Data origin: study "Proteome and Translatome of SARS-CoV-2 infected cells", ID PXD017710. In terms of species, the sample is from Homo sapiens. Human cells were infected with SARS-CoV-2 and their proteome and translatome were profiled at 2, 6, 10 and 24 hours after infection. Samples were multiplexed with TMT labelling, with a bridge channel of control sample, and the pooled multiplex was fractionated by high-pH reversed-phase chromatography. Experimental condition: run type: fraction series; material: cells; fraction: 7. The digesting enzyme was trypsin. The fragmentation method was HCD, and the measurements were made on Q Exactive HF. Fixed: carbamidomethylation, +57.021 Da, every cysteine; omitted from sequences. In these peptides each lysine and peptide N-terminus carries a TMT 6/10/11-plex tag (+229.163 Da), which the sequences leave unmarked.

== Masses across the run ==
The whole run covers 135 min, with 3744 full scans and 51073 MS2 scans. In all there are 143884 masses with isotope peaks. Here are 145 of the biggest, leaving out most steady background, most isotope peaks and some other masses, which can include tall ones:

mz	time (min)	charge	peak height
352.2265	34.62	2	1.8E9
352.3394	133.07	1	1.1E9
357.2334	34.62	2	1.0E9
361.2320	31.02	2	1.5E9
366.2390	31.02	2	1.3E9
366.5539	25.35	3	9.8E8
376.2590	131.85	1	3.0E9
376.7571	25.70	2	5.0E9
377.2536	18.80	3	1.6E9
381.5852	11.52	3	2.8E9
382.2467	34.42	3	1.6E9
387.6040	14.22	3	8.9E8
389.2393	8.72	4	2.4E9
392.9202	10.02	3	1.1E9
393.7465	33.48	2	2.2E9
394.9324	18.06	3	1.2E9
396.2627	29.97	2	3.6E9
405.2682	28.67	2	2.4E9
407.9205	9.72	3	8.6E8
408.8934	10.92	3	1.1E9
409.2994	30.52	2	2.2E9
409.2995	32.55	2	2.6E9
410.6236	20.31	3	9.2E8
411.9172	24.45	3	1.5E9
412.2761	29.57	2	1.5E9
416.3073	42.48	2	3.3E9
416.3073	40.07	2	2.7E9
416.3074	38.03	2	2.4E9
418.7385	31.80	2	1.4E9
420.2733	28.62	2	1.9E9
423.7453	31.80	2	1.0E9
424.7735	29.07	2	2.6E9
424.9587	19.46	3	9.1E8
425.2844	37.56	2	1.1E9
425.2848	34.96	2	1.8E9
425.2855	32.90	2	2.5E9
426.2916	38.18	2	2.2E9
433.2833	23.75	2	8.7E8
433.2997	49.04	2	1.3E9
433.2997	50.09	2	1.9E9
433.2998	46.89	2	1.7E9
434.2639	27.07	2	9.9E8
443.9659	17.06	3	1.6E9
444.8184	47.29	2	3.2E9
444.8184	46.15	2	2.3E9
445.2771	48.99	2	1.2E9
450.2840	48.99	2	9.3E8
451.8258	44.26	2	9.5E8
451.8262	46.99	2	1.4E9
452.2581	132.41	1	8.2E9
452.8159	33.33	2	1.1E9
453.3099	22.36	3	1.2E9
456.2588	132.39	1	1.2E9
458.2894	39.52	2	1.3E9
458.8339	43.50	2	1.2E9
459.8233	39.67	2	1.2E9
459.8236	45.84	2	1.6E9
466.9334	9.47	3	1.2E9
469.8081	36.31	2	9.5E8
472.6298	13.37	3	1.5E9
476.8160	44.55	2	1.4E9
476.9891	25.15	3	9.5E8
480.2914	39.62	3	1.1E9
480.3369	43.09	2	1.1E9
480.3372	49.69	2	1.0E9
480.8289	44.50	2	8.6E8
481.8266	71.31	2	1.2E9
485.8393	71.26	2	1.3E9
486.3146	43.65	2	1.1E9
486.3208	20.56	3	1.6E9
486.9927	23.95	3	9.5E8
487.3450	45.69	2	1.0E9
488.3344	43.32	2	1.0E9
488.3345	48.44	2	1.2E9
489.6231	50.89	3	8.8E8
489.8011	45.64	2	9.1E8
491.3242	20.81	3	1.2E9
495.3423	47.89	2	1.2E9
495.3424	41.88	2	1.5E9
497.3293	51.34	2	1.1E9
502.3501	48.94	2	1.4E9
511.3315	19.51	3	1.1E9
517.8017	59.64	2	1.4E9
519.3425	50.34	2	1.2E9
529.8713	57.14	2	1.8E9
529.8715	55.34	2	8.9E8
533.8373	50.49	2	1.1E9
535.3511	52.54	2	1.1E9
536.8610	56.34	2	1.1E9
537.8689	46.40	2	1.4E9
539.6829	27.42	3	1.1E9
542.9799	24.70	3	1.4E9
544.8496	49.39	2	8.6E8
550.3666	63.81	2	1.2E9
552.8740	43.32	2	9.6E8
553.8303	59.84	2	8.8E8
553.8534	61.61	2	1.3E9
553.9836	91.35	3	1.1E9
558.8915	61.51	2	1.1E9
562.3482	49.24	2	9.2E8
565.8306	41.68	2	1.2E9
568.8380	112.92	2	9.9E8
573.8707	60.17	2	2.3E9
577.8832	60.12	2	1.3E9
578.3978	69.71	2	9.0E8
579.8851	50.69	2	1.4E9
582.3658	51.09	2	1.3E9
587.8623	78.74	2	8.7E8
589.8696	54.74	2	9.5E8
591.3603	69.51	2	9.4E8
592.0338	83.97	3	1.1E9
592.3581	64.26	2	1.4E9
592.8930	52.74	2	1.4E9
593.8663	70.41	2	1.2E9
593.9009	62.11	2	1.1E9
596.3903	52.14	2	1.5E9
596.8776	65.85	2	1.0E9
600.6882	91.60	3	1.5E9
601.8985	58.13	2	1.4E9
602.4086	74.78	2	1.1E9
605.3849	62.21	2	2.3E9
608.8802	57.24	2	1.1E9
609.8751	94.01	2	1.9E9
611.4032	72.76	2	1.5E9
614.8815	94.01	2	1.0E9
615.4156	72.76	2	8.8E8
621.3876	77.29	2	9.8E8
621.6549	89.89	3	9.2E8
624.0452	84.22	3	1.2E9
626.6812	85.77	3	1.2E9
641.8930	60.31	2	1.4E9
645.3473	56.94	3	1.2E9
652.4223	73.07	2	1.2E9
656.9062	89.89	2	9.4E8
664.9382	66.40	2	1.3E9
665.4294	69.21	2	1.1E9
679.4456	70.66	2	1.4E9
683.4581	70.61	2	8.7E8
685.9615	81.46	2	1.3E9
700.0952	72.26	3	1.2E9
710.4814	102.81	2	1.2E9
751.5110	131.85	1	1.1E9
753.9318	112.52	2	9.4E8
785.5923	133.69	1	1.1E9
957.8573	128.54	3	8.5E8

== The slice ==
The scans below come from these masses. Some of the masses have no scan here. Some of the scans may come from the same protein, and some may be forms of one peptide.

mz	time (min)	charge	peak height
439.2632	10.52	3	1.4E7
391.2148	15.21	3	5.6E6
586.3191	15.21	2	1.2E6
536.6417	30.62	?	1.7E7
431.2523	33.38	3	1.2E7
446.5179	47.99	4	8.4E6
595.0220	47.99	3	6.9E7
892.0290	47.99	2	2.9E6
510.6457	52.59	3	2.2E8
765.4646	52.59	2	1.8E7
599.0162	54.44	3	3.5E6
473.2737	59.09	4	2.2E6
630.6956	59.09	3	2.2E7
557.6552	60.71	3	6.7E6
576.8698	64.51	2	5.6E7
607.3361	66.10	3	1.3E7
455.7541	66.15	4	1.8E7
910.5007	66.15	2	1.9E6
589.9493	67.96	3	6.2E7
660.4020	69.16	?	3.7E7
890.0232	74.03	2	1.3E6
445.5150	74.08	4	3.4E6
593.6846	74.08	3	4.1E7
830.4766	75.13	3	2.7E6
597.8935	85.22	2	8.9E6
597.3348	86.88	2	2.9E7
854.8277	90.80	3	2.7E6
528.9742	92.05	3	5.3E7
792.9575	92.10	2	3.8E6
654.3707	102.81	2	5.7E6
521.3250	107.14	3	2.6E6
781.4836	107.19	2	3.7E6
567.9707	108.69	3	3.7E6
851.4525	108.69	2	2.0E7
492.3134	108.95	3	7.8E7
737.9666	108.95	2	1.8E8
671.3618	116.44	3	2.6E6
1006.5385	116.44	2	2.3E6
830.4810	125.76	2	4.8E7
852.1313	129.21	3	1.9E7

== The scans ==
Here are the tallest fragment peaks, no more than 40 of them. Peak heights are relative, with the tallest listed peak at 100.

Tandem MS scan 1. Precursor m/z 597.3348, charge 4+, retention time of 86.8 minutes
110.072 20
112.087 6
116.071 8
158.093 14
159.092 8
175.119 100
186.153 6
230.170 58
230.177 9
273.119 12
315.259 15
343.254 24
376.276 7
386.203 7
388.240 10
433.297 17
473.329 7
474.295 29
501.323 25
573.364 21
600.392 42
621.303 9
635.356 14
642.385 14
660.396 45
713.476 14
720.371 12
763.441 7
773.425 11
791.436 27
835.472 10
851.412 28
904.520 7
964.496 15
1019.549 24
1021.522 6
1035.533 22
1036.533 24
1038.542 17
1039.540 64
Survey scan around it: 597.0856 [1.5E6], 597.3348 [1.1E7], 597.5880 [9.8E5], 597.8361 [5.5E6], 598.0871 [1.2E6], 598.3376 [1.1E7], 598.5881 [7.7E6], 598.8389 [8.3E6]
Fragment assignments:
y1 +K	376.28
y2 +G	433.30
y4 +SD	635.36
y6 +SI	835.47
b2 +GT	388.24
b3 +I	501.32
b4 +V	600.39
b5 +L	713.48
a3	473.33
H immonium	110.07
W immonium	159.09
tag ion	230.17
Best candidate: GTIVLASPGWTTHSISDGK isolated at M+1
Match confidence: high
From: Prostaglandin reductase 1 (PTGR1, Q14914)

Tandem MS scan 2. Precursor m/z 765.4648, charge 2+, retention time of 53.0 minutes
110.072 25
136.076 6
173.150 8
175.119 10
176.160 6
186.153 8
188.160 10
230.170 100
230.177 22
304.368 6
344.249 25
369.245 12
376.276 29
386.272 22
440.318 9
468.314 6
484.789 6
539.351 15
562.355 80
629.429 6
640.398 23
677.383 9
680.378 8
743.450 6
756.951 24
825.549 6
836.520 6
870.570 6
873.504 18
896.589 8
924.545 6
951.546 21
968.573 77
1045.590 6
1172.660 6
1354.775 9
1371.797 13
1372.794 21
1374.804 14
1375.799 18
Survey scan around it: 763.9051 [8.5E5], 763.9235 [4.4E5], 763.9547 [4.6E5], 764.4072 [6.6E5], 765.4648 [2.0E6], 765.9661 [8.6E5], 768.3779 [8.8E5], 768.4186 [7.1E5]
Fragment assignments:
y1 +K	376.28
y2 +W	562.36
y3 +D	677.38
y5 +PV	873.50
y7 +AT	1045.59
b1 +R	386.27
b7	968.57
b7++	484.79
b2-NH3	468.31
b3-NH3	539.35
b4-NH3	640.40
b6-NH3	836.52
b7-NH3	951.55
precursor-NH3++	756.95
tag ion	230.17
Best candidate: RVATPVDWK
Match confidence: very high
From: Peroxiredoxin-6 (PRDX6, P30041)

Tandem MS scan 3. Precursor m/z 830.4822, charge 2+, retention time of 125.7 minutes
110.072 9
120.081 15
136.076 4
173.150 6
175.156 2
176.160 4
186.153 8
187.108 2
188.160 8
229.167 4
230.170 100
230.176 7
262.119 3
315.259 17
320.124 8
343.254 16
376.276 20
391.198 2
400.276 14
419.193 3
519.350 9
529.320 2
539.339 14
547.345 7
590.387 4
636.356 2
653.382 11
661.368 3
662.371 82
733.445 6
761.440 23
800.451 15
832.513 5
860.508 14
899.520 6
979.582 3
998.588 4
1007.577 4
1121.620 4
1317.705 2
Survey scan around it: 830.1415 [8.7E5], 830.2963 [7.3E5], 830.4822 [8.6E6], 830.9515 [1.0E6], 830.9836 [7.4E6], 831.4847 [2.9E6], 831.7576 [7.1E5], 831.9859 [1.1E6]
Fragment assignments:
y1 +K	376.28
y2 +Y	539.34
y3 +N	653.38
y4 +F	800.45
y5 +V	899.52
y6 +V	998.59
y9 +GFD	1317.71
b1 +L	343.25
b2 +G	400.28
b3 +F	547.35
b4 +D	662.37
b5 +V	761.44
b6 +V	860.51
b7 +F	1007.58
b8 +N	1121.62
y3-NH3	636.36
a1	315.26
a3	519.35
a5	733.45
a6	832.51
a7	979.58
int. FN	262.12
int. GFD	320.12
int. GFDV	419.19
F immonium	120.08
Y immonium	136.08
tag ion	230.17
Best candidate: LGFDVVFNYK
Match confidence: very high
From: Prostaglandin reductase 1 (PTGR1, Q14914)

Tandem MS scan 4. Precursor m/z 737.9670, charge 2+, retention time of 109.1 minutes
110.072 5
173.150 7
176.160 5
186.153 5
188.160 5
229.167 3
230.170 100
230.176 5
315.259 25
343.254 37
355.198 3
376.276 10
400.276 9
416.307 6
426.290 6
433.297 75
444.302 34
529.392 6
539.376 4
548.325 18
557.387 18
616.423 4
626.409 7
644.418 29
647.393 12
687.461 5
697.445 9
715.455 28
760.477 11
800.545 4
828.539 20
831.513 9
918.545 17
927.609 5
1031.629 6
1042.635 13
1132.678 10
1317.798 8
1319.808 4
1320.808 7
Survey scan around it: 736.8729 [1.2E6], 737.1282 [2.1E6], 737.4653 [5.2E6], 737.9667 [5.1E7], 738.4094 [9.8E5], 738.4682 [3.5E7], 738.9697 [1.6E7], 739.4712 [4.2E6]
Fragment assignments:
y1 +K	376.28
y2 +G	433.30
y3 +D	548.33
y4 +V	647.39
y5 +L	760.48
y6 +A	831.51
y7 +S	918.55
y8 +L	1031.63
y9 +T	1132.68
b1 +L	343.25
b2 +T	444.30
b3 +L	557.39
b4 +S	644.42
b5 +A	715.46
b6 +L	828.54
b7 +V	927.61
b8 +D	1042.64
b2-H2O	426.29
b3-H2O	539.38
b4-H2O	626.41
b5-H2O	697.45
a1	315.26
a2	416.31
a3	529.39
a4	616.42
a5	687.46
a6	800.55
tag ion	230.17
Best candidate: LTLSALVDGK
Match confidence: very high
From: Non-selective voltage-gated ion channel VDAC2 (VDAC2, P45880)

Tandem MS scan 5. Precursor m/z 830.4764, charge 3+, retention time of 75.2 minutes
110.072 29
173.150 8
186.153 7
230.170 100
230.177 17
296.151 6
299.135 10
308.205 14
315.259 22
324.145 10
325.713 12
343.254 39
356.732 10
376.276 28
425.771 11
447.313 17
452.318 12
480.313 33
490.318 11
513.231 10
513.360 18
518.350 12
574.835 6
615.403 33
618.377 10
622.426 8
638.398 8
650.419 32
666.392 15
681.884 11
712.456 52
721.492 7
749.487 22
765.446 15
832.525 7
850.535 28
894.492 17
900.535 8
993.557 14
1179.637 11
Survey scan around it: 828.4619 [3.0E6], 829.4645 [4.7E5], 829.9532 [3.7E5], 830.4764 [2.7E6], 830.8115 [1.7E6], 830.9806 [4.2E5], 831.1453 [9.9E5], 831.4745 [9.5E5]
Fragment assignments:
y1 +K	376.28
y2 +A	447.31
y3 +A	518.35
y4 +P	615.40
y4++	308.21
y5 +P	712.46
y5++	356.73
y7 +ST	900.54
b1 +L	343.25
b3 +GL	513.36
b4 +H	650.42
b4++	325.71
b5 +V	749.49
b6 +T	850.54
b6++	425.77
b9++ +PSN	574.84
b11++ +VD	681.88
b6-H2O	832.53
a1	315.26
a4	622.43
a5	721.49
int. PSN	299.14
int. PSNVD	513.23
H immonium	110.07
tag ion	230.17
Best candidate: LGLHVTPSNVDQVSTPPAAK
Match confidence: very high
From: Bromodomain adjacent to zinc finger domain protein 1A (BAZ1A, Q9NRL2)

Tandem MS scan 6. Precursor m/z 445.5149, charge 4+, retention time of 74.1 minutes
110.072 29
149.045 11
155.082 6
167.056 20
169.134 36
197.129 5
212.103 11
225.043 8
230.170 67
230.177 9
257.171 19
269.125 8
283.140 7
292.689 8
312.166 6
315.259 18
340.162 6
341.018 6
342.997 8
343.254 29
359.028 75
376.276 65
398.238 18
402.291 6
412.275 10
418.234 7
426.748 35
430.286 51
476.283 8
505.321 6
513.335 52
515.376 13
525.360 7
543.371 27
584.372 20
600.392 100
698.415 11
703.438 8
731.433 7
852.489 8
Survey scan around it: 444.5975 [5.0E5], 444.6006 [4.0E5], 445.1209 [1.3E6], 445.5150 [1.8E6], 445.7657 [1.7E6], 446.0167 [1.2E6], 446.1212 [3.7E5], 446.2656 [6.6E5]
Fragment assignments:
y1 +K	376.28
y2 +H	513.34
y2++	257.17
y3 +A	584.37
y3++	292.69
y4 +N	698.42
y5++ +P	398.24
y6 +G	852.49
y6++	426.75
y7++ +V	476.28
b1 +I	343.25
b2 +S	430.29
b3 +L	543.37
b4 +G	600.39
b5 +M	731.43
y6-NH3++	418.23
b2-H2O	412.28
b3-H2O	525.36
a1	315.26
a2	402.29
a3	515.38
a5	703.44
int. GP	155.08
int. PV-CO	169.13
int. PV	197.13
int. PN	212.10
int. GPN	269.13
int. PNA	283.14
int. GPNA	340.16
H immonium	110.07
tag ion	230.17
Best candidate: ISLGMPVGPNAHK
Match confidence: very high
From: Splicing factor 3B subunit 2 (SF3B2, Q13435)

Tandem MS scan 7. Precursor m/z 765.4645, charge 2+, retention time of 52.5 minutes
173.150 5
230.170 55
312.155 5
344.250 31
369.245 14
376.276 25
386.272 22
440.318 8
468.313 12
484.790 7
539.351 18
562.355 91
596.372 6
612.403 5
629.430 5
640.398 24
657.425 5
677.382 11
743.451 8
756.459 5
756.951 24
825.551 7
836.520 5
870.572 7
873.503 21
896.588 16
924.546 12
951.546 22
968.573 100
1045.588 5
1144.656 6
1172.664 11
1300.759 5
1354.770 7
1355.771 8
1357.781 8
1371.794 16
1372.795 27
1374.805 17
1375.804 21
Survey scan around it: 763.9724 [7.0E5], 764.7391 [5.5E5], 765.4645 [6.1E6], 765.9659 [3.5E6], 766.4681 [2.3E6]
Same precursor as scan 2 and at about the same time. Shared peaks include that scan's b1, b7, b7++, y1, y2, y3, y5 and y7.
Fragment assignments:
y1 +K	376.28
y2 +W	562.36
y3 +D	677.38
y5 +PV	873.50
y7 +AT	1045.59
y8 +V	1144.66
b1 +R	386.27
b4 +VAT	657.43
b7 +PVD	968.57
b7++	484.79
b2-NH3	468.31
b3-NH3	539.35
b4-NH3	640.40
b6-NH3	836.52
b7-NH3	951.55
a4	629.43
precursor-H2O++	756.46
precursor-NH3++	756.95
int. PVD	312.16
tag ion	230.17
Best candidate: RVATPVDWK
Match confidence: very high
From: Peroxiredoxin-6 (PRDX6, P30041)

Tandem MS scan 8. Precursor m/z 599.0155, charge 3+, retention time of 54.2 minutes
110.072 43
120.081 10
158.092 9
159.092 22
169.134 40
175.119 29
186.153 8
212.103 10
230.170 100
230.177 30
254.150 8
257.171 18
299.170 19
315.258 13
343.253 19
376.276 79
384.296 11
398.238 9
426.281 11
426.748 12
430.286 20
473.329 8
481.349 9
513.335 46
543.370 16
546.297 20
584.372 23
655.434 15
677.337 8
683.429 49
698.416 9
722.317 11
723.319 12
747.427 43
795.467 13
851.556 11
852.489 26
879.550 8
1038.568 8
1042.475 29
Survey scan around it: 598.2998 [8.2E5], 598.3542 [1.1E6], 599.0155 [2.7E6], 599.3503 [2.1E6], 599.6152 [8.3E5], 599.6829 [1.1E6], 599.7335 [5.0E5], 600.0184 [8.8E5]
Compared with scan 6, this peptide measures about 15.99 Da heavier. Recurring here: that scan's y1, y2, y2++, y3, y4, y5++, y6 and y6++. Shifted by that mass: scan 6's b5 to 747.43.
Fragment assignments:
y1 +K	376.28
y2 +H	513.34
y2++	257.17
y3 +A	584.37
y4 +N	698.42
y5 +P	795.47
y5++	398.24
y6 +G	852.49
y6++	426.75
b1 +I	343.25
b2 +S	430.29
b3 +L	543.37
b5 +GM[+15.9949]	747.43
b5-CH4SO	683.43
b7-CH4SO	879.55
a1	315.26
int. PN	212.10
int. PVG	254.15
H immonium	110.07
tag ion	230.17
Best candidate: ISLGM[+15.9949]PVGPNAHK
Match confidence: very high
From: Splicing factor 3B subunit 2 (SF3B2, Q13435)

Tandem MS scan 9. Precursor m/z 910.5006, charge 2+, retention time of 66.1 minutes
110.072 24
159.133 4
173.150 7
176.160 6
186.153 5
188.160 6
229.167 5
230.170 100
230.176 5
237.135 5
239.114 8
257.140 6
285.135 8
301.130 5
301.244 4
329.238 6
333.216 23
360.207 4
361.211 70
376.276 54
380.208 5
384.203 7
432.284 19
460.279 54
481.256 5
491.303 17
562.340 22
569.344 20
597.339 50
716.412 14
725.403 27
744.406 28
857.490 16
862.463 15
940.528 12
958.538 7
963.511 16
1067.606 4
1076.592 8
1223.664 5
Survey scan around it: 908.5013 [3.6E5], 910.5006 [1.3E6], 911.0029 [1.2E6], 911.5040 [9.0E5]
Fragment assignments:
y1 +K	376.28
y2 +D	491.30
y3 +A	562.34
y4 +Y	725.40
y5 +H	862.46
y6 +T	963.51
y7 +L	1076.59
y8 +F	1223.66
b1 +M	361.21
b2 +V	460.28
b3 +H	597.34
b4 +F	744.41
b5 +L	857.49
b6 +T	958.54
b6-H2O	940.53
a1	333.22
a2	432.28
a3	569.34
a4	716.41
int. VH	237.14
int. TH	239.11
int. HF-CO	257.14
int. HF	285.14
int. HY	301.13
int. VHF	384.20
H immonium	110.07
tag ion	230.17
Best candidate: MVHFLTHYADK
Match confidence: very high
From: PAT complex subunit CCDC47 (CCDC47, Q96A33)

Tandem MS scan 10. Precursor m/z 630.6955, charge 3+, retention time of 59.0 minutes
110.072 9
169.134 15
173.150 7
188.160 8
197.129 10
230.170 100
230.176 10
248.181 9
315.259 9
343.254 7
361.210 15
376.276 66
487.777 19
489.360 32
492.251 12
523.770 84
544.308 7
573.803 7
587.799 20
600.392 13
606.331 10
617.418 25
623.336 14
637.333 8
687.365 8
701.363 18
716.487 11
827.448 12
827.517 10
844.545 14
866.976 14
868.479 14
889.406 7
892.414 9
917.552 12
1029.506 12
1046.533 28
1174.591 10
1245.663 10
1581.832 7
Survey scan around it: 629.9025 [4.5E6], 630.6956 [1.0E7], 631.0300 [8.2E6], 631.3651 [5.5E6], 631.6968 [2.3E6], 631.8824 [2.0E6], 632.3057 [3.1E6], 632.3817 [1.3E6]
Fragment assignments:
y1 +K	376.28
y2 +I	489.36
y3 +Q	617.42
y4 +V	716.49
y5 +Q	844.55
b1 +M	361.21
b2 +M	492.25
b7	1046.53
b7++	523.77
b8 +Q	1174.59
b8++	587.80
b9++ +V	637.33
b10++ +Q	701.36
y3-NH3	600.39
y5-NH3	827.52
b5-NH3	827.45
b7-NH3	1029.51
int. PV-CO	169.13
int. PV	197.13
tag ion	230.17
Best candidate: MMRPVSDQVQIK
Match confidence: very high
From: PAT complex subunit CCDC47 (CCDC47, Q96A33)

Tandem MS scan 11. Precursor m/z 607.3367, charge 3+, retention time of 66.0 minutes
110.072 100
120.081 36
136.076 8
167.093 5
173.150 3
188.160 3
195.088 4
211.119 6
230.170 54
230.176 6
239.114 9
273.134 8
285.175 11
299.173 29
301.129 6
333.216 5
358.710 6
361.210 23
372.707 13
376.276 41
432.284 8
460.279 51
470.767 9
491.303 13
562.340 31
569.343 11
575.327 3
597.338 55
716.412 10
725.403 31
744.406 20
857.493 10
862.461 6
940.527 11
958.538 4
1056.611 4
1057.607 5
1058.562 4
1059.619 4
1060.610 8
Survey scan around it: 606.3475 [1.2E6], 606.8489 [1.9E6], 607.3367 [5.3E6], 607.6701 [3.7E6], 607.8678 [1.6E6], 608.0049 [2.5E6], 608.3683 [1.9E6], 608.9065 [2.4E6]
The same neutral mass as scan 9, in a different charge state and at about the same time. The peaks in common include scan 9's b4, b5, b6, y1, y2, y3, y4 and y5.
Fragment assignments:
y1 +K	376.28
y2 +D	491.30
y3 +A	562.34
y4 +Y	725.40
y5 +H	862.46
b1 +M	361.21
b2 +V	460.28
b3 +H	597.34
b3++	299.17
b4 +F	744.41
b4++	372.71
b5 +L	857.49
b6 +T	958.54
b6-H2O	940.53
b6-H2O++	470.77
a1	333.22
a2	432.28
a3	569.34
a4	716.41
int. TH-CO	211.12
int. TH	239.11
int. HY-CO	273.13
int. HY	301.13
H immonium	110.07
F immonium	120.08
Y immonium	136.08
tag ion	230.17
Best candidate: MVHFLTHYADK
Match confidence: very high
From: PAT complex subunit CCDC47 (CCDC47, Q96A33)

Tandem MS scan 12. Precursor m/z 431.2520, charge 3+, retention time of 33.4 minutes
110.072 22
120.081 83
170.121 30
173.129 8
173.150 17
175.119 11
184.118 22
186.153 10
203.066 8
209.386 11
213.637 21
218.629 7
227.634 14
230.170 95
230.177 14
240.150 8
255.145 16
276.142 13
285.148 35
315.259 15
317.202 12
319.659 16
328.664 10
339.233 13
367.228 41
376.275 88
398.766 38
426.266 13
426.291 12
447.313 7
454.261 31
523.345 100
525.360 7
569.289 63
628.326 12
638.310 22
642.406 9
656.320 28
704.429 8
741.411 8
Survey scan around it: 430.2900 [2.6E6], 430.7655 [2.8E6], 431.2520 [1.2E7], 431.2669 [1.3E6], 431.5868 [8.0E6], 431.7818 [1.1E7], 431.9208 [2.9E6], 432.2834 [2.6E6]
Fragment assignments:
y1 +K	376.28
y2 +F	523.35
b1 +H	367.23
b1++	184.12
b2 +S	454.26
b2++	227.63
b3 +D	569.29
b3++	285.15
b4 +S	656.32
b4++	328.66
b2-H2O++	218.63
b3-H2O++	276.14
b4-H2O	638.31
b4-H2O++	319.66
a1	339.23
a2	426.27
a4	628.33
int. SD	203.07
H immonium	110.07
F immonium	120.08
tag ion	230.17
Best candidate: HSDSLFK
Match confidence: very high
From: Syndecan-2 (SDC2, P34741)

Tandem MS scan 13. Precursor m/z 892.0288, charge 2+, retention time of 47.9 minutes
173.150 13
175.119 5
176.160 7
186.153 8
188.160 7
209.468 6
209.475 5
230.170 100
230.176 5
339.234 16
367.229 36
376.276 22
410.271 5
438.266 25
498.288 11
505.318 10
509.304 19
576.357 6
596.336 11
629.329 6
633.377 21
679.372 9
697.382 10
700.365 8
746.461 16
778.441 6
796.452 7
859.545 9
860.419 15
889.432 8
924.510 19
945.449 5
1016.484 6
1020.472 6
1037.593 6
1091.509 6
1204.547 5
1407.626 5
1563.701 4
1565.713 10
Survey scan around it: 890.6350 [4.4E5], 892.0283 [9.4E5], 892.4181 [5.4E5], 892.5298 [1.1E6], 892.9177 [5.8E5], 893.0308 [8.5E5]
Fragment assignments:
y1 +K	376.28
y2 +E	505.32
y3 +A	576.36
y4 +G	633.38
y5 +L	746.46
y6 +I	859.55
b1 +H	367.23
b2 +A	438.27
b3 +A	509.30
b4 +S	596.34
b5 +T	697.38
b6 +V	796.45
b7 +Q	924.51
b8 +I	1037.59
b5-H2O	679.37
b6-H2O	778.44
a1	339.23
a2	410.27
tag ion	230.17
Best candidate: HAASTVQILGAEK
Match confidence: very high
From: Nucleolar protein 58 (NOP58, Q9Y2X3)
Probably mixed in: M[+15.9949]GQMAMGGAMGINNR (2+), giving y1 175.12, y9 889.43, y10 1020.47, y11 1091.51, y14 1407.63

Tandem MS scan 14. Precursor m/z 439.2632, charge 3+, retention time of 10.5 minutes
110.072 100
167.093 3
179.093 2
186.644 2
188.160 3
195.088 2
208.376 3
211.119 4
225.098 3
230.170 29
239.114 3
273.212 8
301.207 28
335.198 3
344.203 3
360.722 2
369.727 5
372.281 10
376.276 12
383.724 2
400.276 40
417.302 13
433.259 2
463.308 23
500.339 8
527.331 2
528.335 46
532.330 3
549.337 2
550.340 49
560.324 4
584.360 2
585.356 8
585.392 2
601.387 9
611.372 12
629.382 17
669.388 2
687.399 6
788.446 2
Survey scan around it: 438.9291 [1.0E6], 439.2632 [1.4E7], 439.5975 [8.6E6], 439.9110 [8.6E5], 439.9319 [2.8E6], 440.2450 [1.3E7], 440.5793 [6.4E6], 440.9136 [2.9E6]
Fragment assignments:
y1 +K	376.28
y2 +S	463.31
y3 +S	550.34
y4 +H	687.40
y4++	344.20
y5 +T	788.45
b1 +A	301.21
b2 +V	400.28
b3 +Q	528.34
b4 +T	629.38
b5++ +H	383.72
y3-H2O	532.33
y4-H2O	669.39
y4-H2O++	335.20
b4-H2O	611.37
a1	273.21
a2	372.28
a3	500.34
a4	601.39
precursor-H2O+++	433.26
int. TH-CO	211.12
int. HS	225.10
int. TH	239.11
H immonium	110.07
tag ion	230.17
Best candidate: AVQTHSSK
Match confidence: very high
From: BRCA1-A complex subunit Abraxas 1 (ABRAXAS1, Q6UWZ7)

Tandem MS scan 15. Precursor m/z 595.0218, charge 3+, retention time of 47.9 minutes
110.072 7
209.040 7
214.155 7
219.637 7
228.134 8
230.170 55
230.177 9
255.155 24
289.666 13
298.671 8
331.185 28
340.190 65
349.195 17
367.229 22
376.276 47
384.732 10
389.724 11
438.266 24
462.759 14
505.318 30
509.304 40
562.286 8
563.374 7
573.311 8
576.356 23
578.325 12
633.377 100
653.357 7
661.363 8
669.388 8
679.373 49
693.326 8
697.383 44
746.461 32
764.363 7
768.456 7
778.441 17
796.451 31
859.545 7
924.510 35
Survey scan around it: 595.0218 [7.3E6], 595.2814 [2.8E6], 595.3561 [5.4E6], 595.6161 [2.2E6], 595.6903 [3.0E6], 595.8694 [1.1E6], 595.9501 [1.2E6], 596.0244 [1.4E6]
The same neutral mass as scan 13, in a different charge state and at about the same time. The peaks in common include scan 13's b6, b7, y1, y2, y3, y4, y5 and y6.
Fragment assignments:
y1 +K	376.28
y2 +E	505.32
y3 +A	576.36
y4 +G	633.38
y5 +L	746.46
y6 +I	859.55
b1 +H	367.23
b2 +A	438.27
b2++	219.64
b3 +A	509.30
b3++	255.16
b4++ +S	298.67
b5 +T	697.38
b5++	349.20
b6 +V	796.45
b7 +Q	924.51
b7++	462.76
b4-H2O	578.33
b4-H2O++	289.67
b5-H2O	679.37
b5-H2O++	340.19
b6-H2O	778.44
b6-H2O++	389.72
a5	669.39
a6	768.46
int. VQ	228.13
H immonium	110.07
tag ion	230.17
Best candidate: HAASTVQILGAEK
Match confidence: very high
From: Nucleolar protein 58 (NOP58, Q9Y2X3)
Probably mixed in: M[+15.9949]GQMAMGGAMGINNR (3+), giving b3 562.29, y5 573.31, b4 693.33, b5 764.36

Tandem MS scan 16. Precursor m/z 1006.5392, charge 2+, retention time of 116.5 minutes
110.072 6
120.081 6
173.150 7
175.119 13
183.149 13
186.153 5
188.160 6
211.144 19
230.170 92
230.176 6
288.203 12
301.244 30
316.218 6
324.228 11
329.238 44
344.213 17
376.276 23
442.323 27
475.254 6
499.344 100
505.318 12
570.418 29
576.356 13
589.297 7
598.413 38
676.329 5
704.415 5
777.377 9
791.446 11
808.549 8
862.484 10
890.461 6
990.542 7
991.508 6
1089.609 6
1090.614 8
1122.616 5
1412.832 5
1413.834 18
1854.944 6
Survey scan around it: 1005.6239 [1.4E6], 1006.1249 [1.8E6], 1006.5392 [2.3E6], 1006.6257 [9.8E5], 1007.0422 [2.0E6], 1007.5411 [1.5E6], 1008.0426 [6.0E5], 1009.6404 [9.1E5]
Fragment assignments:
y1 +R	175.12
y2 +L	288.20
y10	1122.62
b1 +N	344.21
b2 +M	475.25
b3 +N	589.30
b4 +S	676.33
b5 +T	777.38
b6 +L	890.46
b7 +T	991.51
a1	316.22
F immonium	120.08
tag ion	230.17
Best candidate: NMNSTLTFVTLSGELR
Match confidence: high
From: Phenazine biosynthesis-like domain-containing protein (PBLD, P30039)
Probably mixed in: VLGVPIIVQASQAEK (2+), giving y1 376.28, b2 442.32, b3 499.34, y2 505.32, y3 576.36, b4 598.41, y4 704.42, y5 791.45, b6 808.55, y6 862.48, y7 990.54, y8 1089.61, y11 1412.83

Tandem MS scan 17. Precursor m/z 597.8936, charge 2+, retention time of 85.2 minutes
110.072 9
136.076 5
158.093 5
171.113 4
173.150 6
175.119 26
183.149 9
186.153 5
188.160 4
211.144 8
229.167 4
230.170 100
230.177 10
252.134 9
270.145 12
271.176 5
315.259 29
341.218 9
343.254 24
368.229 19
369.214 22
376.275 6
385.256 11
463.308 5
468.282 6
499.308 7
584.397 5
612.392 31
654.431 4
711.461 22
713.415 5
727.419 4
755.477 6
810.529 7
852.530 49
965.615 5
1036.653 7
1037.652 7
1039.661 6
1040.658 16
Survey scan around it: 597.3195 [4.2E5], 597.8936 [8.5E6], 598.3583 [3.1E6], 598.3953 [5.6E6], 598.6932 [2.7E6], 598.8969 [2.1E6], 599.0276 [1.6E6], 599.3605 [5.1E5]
Fragment assignments:
y1 +R	175.12
y3 +PL	385.26
y6 +AVV	654.43
y7 +T	755.48
y8 +P	852.53
b1 +L	343.25
b4 +PTA	612.39
b5 +V	711.46
b6 +V	810.53
y1-NH3	158.09
y2-NH3	271.18
y3-NH3	368.23
a1	315.26
a4	584.40
int. AV	171.11
int. PL-CO	183.15
int. PL	211.14
int. PTA-H2O	252.13
int. PTA	270.15
int. PTAV	369.21
int. PTAVV	468.28
tag ion	230.17
Best candidate: LPTAVVPLR
Match confidence: very high
From: Leucyl-cystinyl aminopeptidase (LNPEP, Q9UIQ6)

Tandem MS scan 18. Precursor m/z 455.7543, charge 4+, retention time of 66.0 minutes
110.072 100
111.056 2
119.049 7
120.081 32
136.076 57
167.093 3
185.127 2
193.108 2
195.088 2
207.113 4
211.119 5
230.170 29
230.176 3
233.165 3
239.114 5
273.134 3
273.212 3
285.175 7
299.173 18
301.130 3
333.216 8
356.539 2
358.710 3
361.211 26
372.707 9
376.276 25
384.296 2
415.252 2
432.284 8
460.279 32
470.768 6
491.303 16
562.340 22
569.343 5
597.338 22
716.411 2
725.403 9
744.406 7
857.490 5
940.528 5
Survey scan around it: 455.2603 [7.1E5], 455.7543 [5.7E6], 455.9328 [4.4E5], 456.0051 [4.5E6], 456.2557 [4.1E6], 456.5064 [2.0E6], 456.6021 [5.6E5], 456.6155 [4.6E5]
The same neutral mass as scan 11, at another charge and at about the same time. The peaks in common include scan 11's b3++, b4, b4++, b5, y1, y2, y3 and y4.
Fragment assignments:
y1 +K	376.28
y2 +D	491.30
y3 +A	562.34
y4 +Y	725.40
b1 +M	361.21
b2 +V	460.28
b3 +H	597.34
b3++	299.17
b4 +F	744.41
b4++	372.71
b5 +L	857.49
b6-H2O	940.53
b6-H2O++	470.77
a1	333.22
a2	432.28
a3	569.34
a4	716.41
int. TH-CO	211.12
int. TH	239.11
int. HY-CO	273.13
int. HY	301.13
H immonium	110.07
F immonium	120.08
Y immonium	136.08
tag ion	230.17
Best candidate: MVHFLTHYADK
Match confidence: very high
From: PAT complex subunit CCDC47 (CCDC47, Q96A33)

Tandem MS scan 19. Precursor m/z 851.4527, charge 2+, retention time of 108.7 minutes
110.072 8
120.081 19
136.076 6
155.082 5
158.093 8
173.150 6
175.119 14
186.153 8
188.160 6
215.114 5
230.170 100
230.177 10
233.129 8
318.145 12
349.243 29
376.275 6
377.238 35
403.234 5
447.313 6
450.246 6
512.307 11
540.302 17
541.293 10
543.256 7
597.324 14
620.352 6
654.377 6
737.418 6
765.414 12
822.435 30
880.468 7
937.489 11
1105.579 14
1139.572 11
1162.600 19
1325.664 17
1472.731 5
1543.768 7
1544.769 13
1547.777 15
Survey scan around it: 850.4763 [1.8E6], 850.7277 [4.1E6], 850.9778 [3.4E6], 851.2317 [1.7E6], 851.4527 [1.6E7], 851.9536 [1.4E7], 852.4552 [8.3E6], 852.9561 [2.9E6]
Fragment assignments:
y1 +R	175.12
y4 +FAG	450.25
y6 +GI	620.35
y8 +PY	880.47
y9 +G	937.49
y11 +PA	1105.58
y12 +G	1162.60
y13 +Y	1325.66
b1 +F	377.24
b2 +Y	540.30
b3 +G	597.32
b5 +PA	765.41
b6 +G	822.44
b9 +PYG	1139.57
y1-NH3	158.09
y2-NH3	215.11
a1	349.24
a2	512.31
a5	737.42
int. GP	155.08
int. YGP	318.15
int. PAGPYG	543.26
F immonium	120.08
Y immonium	136.08
tag ion	230.17
Best candidate: FYGPAGPYGIFAGR
Match confidence: very high
From: Membrane-associated progesterone receptor component 2 (PGRMC2, O15173)

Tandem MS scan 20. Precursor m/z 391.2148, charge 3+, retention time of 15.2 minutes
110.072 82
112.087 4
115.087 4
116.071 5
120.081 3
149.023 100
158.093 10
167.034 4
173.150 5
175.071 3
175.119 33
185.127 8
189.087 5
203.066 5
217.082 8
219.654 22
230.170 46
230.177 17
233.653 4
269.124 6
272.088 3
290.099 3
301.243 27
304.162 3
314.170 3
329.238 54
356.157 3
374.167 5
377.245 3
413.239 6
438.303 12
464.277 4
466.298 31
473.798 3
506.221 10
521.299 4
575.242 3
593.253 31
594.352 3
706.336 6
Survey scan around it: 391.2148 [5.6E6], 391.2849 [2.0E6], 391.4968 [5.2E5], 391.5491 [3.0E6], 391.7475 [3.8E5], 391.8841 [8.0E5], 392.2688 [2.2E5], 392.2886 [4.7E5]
Fragment assignments:
y1 +R	175.12
y2 +E	304.16
y4 +DS	506.22
y5 +S	593.25
y6 +L	706.34
b1 +V	329.24
b2 +H	466.30
b2++	233.65
y1-NH3	158.09
y3-NH3	374.17
y5-H2O	575.24
a1	301.24
a2	438.30
int. SD-CO	175.07
int. SE-CO	189.09
int. SD	203.07
int. SE	217.08
int. SDS-H2O	272.09
int. SDS	290.10
H immonium	110.07
R-NH3 immonium	112.09
tag ion	230.17
Best candidate: VHLSDSER
Match confidence: very high
From: Syndecan-2 (SDC2, P34741)

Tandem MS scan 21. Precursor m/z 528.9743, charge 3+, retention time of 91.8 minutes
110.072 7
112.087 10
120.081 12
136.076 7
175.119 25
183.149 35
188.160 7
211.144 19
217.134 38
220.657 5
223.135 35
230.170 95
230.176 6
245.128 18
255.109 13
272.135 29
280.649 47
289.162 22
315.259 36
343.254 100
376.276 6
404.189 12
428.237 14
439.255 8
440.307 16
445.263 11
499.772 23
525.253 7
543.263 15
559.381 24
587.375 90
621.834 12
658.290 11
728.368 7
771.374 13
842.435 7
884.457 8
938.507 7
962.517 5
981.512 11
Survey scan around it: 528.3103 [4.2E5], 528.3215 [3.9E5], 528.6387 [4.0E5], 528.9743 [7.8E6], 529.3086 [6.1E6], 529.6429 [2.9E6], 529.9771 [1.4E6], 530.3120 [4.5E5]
Fragment assignments:
y1 +R	175.12
y2 +N	289.16
y3 +R	445.26
y3++	223.14
y4++ +D	280.65
y8++	499.77
y10++ +PF	621.83
b1 +L	343.25
b2 +P	440.31
b3 +F	587.38
y2-NH3	272.14
y3-NH3	428.24
y4-NH3	543.26
y5-NH3	658.29
y6-NH3	771.37
y7-NH3	884.46
y8-NH3	981.51
a1	315.26
a3	559.38
int. PI-CO	183.15
int. PI	211.14
int. PF-CO	217.13
int. PF	245.13
int. PIID	439.26
R-NH3 immonium	112.09
F immonium	120.08
tag ion	230.17
Best candidate: LPFPIIDDRNR
Match confidence: very high
From: Peroxiredoxin-6 (PRDX6, P30041)

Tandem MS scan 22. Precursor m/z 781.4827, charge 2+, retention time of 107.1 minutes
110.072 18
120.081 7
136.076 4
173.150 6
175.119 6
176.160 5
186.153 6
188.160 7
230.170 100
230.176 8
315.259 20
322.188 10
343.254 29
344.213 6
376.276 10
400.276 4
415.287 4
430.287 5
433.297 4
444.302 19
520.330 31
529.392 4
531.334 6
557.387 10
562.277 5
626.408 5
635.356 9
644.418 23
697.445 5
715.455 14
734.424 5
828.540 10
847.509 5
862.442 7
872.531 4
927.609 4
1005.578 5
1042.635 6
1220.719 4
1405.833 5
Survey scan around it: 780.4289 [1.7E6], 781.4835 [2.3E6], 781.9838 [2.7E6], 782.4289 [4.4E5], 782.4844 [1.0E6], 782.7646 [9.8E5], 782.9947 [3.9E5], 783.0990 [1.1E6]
Against scan 4, the neutral mass is about 87.03 Da heavier. Shared peaks include scan 4's b1, b2, b3, b4, b5, b6, b7 and b8. Moved by the same mass: scan 4's y2 to 520.33 (y3 here), y3 to 635.36 (y4 here), y4 to 734.42 (y5 here), y5 to 847.51 (y6 here), y7 to 1005.58 (y8 here).
Fragment assignments:
y3 +GKS	520.33
y4 +D	635.36
y5 +V	734.42
y6 +L	847.51
y8 +SA	1005.58
b1 +L	343.25
b2 +T	444.30
b3 +L	557.39
b4 +S	644.42
b5 +A	715.46
b6 +L	828.54
b7 +V	927.61
b8 +D	1042.64
b4-H2O	626.41
b5-H2O	697.45
a1	315.26
a3	529.39
int. GK	415.29
tag ion	230.17
Best candidate: LTLSALVDGKS
Match confidence: very high
From: Non-selective voltage-gated ion channel VDAC2 (VDAC2, P45880)

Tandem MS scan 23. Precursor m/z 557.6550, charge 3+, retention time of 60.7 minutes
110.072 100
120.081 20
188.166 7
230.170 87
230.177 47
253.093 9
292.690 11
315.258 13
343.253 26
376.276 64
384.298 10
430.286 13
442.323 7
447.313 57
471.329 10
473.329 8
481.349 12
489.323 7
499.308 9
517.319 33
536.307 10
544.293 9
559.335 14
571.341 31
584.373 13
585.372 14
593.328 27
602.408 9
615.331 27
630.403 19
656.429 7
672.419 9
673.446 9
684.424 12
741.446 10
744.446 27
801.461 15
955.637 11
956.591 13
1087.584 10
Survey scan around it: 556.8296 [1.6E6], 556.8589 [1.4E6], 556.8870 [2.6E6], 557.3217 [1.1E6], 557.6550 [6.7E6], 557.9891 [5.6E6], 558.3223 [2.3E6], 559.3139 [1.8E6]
Fragment assignments:
y1 +K	376.28
y2 +A	447.31
y3 +H	584.37
y3++	292.69
b1 +L	343.25
b2 +S	430.29
b3 +S	517.32
b4 +L	630.40
b5 +N	744.45
b8 +LDD	1087.58
b3-H2O	499.31
a1	315.26
a3	489.32
a4	602.41
int. DH	253.09
H immonium	110.07
tag ion	230.17
Best candidate: LSSLNLDDHAK
Match confidence: very high
From: Small ribosomal subunit protein mS35 (MRPS35, P82673)

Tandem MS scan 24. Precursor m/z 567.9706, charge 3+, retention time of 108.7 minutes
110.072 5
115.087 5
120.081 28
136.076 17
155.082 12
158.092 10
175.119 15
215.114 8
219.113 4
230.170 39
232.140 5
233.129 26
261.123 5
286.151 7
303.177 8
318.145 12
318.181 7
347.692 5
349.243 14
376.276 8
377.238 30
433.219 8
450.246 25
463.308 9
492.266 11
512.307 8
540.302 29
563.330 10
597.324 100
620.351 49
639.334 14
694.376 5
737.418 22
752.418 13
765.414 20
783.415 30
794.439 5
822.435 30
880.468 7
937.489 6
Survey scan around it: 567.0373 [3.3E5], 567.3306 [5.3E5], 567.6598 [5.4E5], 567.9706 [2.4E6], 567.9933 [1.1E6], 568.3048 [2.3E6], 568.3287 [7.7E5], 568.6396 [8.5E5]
Same neutral mass as scan 19, in a different charge state and at about the same time. Recurring here: scan 19's b3, b5, b6, y1, y4, y6, y8 and y9.
Fragment assignments:
y1 +R	175.12
y2 +G	232.14
y3 +A	303.18
y4 +F	450.25
y5 +I	563.33
y6 +G	620.35
y7 +Y	783.42
y8 +P	880.47
y9 +G	937.49
b1 +F	377.24
b2 +Y	540.30
b3 +G	597.32
b4 +P	694.38
b5 +A	765.41
b6 +G	822.44
y1-NH3	158.09
y2-NH3	215.11
y3-NH3	286.15
y4-NH3	433.22
a1	349.24
a2	512.31
a5	737.42
a6	794.44
int. GP	155.08
int. FA	219.11
int. PY-CO	233.13
int. PY	261.12
int. YGP	318.15
int. GIF	318.18
F immonium	120.08
Y immonium	136.08
tag ion	230.17
Best candidate: FYGPAGPYGIFAGR
Match confidence: very high
From: Membrane-associated progesterone receptor component 2 (PGRMC2, O15173)

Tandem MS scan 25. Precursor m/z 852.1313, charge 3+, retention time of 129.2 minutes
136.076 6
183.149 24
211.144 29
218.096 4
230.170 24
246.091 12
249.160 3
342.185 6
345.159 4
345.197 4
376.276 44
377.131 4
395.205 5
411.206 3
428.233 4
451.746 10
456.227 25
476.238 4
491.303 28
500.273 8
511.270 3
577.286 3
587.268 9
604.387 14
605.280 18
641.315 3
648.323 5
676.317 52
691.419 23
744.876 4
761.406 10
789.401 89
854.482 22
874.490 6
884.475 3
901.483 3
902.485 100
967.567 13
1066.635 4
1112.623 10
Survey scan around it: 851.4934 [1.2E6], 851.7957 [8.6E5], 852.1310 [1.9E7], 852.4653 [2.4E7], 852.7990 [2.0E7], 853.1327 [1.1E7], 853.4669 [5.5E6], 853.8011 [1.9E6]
Fragment assignments:
y1 +K	376.28
y2 +D	491.30
y3 +I	604.39
y4 +S	691.42
y5 +Y	854.48
y6 +I	967.57
y7 +V	1066.64
b1 +D	345.20
b2 +M	476.24
b3 +E	605.28
b4 +A	676.32
b5 +L	789.40
b6 +L	902.49
b8 +PL	1112.62
y13-H2O++	874.49
b3-H2O	587.27
b6-H2O	884.48
a3	577.29
a4	648.32
a5	761.41
int. LP-CO	183.15
int. LP	211.14
int. MN-CO	218.10
int. MN	246.09
int. PLM	342.19
int. NMV	345.16
int. MNM	377.13
int. PLMN	456.23
Y immonium	136.08
tag ion	230.17
Best candidate: DMEALLPLMNMVIYSIDK
Match confidence: very high
From: PAT complex subunit CCDC47 (CCDC47, Q96A33)

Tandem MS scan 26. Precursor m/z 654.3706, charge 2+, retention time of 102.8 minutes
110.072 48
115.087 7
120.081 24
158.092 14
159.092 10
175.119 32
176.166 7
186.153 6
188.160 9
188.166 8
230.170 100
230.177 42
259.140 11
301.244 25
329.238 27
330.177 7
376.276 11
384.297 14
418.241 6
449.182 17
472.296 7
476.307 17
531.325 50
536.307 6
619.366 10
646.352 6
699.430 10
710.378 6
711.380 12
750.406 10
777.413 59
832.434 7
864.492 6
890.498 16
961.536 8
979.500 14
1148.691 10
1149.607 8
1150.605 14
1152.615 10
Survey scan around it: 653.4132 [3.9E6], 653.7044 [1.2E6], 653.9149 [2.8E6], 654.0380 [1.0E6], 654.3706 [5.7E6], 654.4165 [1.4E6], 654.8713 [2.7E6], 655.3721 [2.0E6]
Fragment assignments:
y1 +R	175.12
y4 +AAT	418.24
y5 +L	531.33
y6 +D	646.35
y7 +W	832.43
y8 +F	979.50
b1 +V	329.24
b2 +F	476.31
b4 +WD	777.41
b5 +L	890.50
b6 +A	961.54
y1-NH3	158.09
y2-NH3	259.14
y3-NH3	330.18
a1	301.24
int. FWD	449.18
F immonium	120.08
W immonium	159.09
tag ion	230.17
Best candidate: VFWDLAATR
Match confidence: very high
From: Protein CLN8 (CLN8, Q9UBY8)

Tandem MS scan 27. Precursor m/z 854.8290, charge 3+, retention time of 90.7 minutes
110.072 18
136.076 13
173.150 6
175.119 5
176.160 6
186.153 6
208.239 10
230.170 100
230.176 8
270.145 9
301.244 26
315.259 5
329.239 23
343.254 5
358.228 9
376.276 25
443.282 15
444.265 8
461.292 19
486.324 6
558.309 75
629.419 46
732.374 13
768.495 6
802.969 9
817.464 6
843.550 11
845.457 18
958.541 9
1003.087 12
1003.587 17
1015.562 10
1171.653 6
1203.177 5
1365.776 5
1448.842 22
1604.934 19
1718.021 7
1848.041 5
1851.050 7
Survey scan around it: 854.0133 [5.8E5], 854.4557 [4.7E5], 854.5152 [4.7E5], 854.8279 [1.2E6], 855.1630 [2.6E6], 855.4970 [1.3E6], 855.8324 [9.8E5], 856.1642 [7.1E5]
Fragment assignments:
y1 +K	376.28
y4 +PGV	629.42
y11	1448.84
y13 +GV	1604.93
y13++	802.97
y14 +I	1718.02
y17++ +SSL	1003.09
b1 +V	329.24
b2 +N	443.28
b3 +N[+0.9840]	558.31
b5 +SS	732.37
b6 +L	845.46
b7 +I	958.54
b8 +G	1015.56
b10 +VG	1171.65
y5-NH3	768.50
a1	301.24
a6	817.46
Y immonium	136.08
tag ion	230.17
y17++ M+1	1003.59
Best candidate: VNN[+0.9840]SSLIGVGYTQTLRPGVK
Match confidence: moderate
Runners-up: VN[+0.9840]NSSLIGVGYTQTLRPGVK [very low]
From: Non-selective voltage-gated ion channel VDAC2 (VDAC2, P45880)

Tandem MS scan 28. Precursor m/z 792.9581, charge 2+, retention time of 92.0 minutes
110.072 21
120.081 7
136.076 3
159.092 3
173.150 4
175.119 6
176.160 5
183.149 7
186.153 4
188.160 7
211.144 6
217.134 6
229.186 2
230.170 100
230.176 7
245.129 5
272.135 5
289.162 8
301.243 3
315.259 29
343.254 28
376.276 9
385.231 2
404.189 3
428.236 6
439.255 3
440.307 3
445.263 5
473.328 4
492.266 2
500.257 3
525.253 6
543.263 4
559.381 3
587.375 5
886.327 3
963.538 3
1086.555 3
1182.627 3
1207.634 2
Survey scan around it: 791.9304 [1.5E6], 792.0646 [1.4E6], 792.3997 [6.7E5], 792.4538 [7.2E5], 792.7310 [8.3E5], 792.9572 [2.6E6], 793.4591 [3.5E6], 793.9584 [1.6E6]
Same neutral mass as scan 21, at another charge and at about the same time. Shared peaks include scan 21's b1, b2, b3, y1, y2 and y3.
Fragment assignments:
y1 +R	175.12
y2 +N	289.16
y3 +R	445.26
b1 +L	343.25
b2 +P	440.31
b3 +F	587.38
y2-NH3	272.14
y3-NH3	428.24
y4-NH3	543.26
a1	315.26
a3	559.38
int. PIID	439.26
F immonium	120.08
tag ion	230.17
Best candidate: LPFPIIDDRNR
Match confidence: very high
From: Peroxiredoxin-6 (PRDX6, P30041)

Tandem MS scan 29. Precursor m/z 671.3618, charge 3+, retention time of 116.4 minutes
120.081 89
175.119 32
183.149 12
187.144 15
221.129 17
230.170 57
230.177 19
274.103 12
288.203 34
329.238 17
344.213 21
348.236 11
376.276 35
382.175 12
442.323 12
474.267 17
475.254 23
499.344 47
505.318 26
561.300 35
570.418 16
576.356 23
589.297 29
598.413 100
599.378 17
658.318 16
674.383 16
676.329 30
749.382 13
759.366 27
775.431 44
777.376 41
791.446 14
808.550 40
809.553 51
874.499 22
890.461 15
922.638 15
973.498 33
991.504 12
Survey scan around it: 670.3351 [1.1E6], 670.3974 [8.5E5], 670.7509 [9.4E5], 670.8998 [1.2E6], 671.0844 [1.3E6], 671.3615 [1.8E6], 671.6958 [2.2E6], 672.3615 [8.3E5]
Same neutral mass as scan 16, in a different charge state and at about the same time. The peaks in common include scan 16's b2, b3, b4, b5, b6, b7, y1 and y2.
Fragment assignments:
y1 +R	175.12
y2 +L	288.20
y4 +GE	474.27
y5 +S	561.30
y6 +L	674.38
y7 +T	775.43
y8 +V	874.50
b1 +N	344.21
b2 +M	475.25
b3 +N	589.30
b4 +S	676.33
b5 +T	777.38
b6 +L	890.46
b7 +T	991.50
b4-H2O	658.32
b5-H2O	759.37
b7-H2O	973.50
a5	749.38
int. SGE	274.10
F immonium	120.08
tag ion	230.17
Best candidate: NMNSTLTFVTLSGELR
Match confidence: very high
From: Phenazine biosynthesis-like domain-containing protein (PBLD, P30039)
Probably mixed in: VLGVPIIVQASQAEK (3+), giving y1 376.28, b2 442.32, b3 499.34, y2 505.32, y3 576.36, b4 598.41, y5 791.45, b6 808.55

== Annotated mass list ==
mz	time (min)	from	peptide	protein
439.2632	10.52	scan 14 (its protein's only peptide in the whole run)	AVQTHSSK	ABRAXAS1 (rests on one peptide)
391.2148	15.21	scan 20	VHLSDSER	SDC2
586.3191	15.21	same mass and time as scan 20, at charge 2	VHLSDSER	SDC2
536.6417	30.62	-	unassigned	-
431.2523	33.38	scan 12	HSDSLFK	SDC2
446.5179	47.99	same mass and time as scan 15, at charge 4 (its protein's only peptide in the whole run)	HAASTVQILGAEK	NOP58 (rests on one peptide)
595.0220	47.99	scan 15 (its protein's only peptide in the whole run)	HAASTVQILGAEK	NOP58 (rests on one peptide)
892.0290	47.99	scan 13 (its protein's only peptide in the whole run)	HAASTVQILGAEK	NOP58 (rests on one peptide)
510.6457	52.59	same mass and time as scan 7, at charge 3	RVATPVDWK	PRDX6
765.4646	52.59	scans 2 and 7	RVATPVDWK	PRDX6
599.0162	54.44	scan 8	ISLGM[+15.9949]PVGPNAHK	SF3B2
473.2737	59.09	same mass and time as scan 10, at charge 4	MMRPVSDQVQIK	CCDC47
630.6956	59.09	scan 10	MMRPVSDQVQIK	CCDC47
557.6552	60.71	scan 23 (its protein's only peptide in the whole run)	LSSLNLDDHAK	MRPS35 (rests on one peptide)
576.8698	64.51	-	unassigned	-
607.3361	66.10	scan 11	MVHFLTHYADK	CCDC47
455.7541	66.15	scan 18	MVHFLTHYADK	CCDC47
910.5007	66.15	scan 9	MVHFLTHYADK	CCDC47
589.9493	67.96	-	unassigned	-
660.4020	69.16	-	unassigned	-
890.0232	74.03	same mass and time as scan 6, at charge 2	ISLGMPVGPNAHK	SF3B2
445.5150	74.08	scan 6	ISLGMPVGPNAHK	SF3B2
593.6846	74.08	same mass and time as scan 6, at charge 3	ISLGMPVGPNAHK	SF3B2
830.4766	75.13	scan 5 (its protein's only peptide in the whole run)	LGLHVTPSNVDQVSTPPAAK	BAZ1A (rests on one peptide)
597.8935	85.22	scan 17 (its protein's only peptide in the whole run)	LPTAVVPLR	LNPEP (rests on one peptide)
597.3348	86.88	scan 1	GTIVLASPGWTTHSISDGK isolated at M+1	PTGR1
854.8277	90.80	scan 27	VNN[+0.9840]SSLIGVGYTQTLRPGVK (site uncertain)	VDAC2
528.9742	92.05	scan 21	LPFPIIDDRNR	PRDX6
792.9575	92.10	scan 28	LPFPIIDDRNR	PRDX6
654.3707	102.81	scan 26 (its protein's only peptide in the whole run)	VFWDLAATR	CLN8 (rests on one peptide)
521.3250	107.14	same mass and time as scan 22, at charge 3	LTLSALVDGKS	VDAC2
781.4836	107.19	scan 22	LTLSALVDGKS	VDAC2
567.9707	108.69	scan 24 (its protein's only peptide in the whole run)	FYGPAGPYGIFAGR	PGRMC2 (rests on one peptide)
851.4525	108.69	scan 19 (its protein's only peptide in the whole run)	FYGPAGPYGIFAGR	PGRMC2 (rests on one peptide)
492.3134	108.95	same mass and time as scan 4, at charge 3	LTLSALVDGK	VDAC2
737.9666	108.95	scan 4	LTLSALVDGK	VDAC2
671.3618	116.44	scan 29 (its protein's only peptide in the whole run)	NMNSTLTFVTLSGELR	PBLD (rests on one peptide)
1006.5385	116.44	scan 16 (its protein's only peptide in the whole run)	NMNSTLTFVTLSGELR	PBLD (rests on one peptide)
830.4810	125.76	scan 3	LGFDVVFNYK	PTGR1
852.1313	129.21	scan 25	DMEALLPLMNMVIYSIDK	CCDC47

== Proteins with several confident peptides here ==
- Scans 1 and 3: 2 peptides of Prostaglandin reductase 1 (PTGR1, Q14914). These scans cover residues 82-100 and 185-194 of its 329 residues.
- Scans 2, 7, 21 and 28: 2 peptides of Peroxiredoxin-6 (PRDX6, P30041). These scans cover residues 98-108 and 174-182 of its 224 residues.
- Scans 4, 22 and 27: 3 peptides of Non-selective voltage-gated ion channel VDAC2 (VDAC2, P45880). These scans cover residues 248-278 of its 294 residues.
- Scans 9, 10, 11, 18 and 25: 3 peptides of PAT complex subunit CCDC47 (CCDC47, Q96A33). These scans cover residues 237-248, 317-327 and 375-392 of its 483 residues.
- Scans 12 and 20: 2 peptides of Syndecan-2 (SDC2, P34741). These scans cover residues 112-119 and 135-141 of its 201 residues.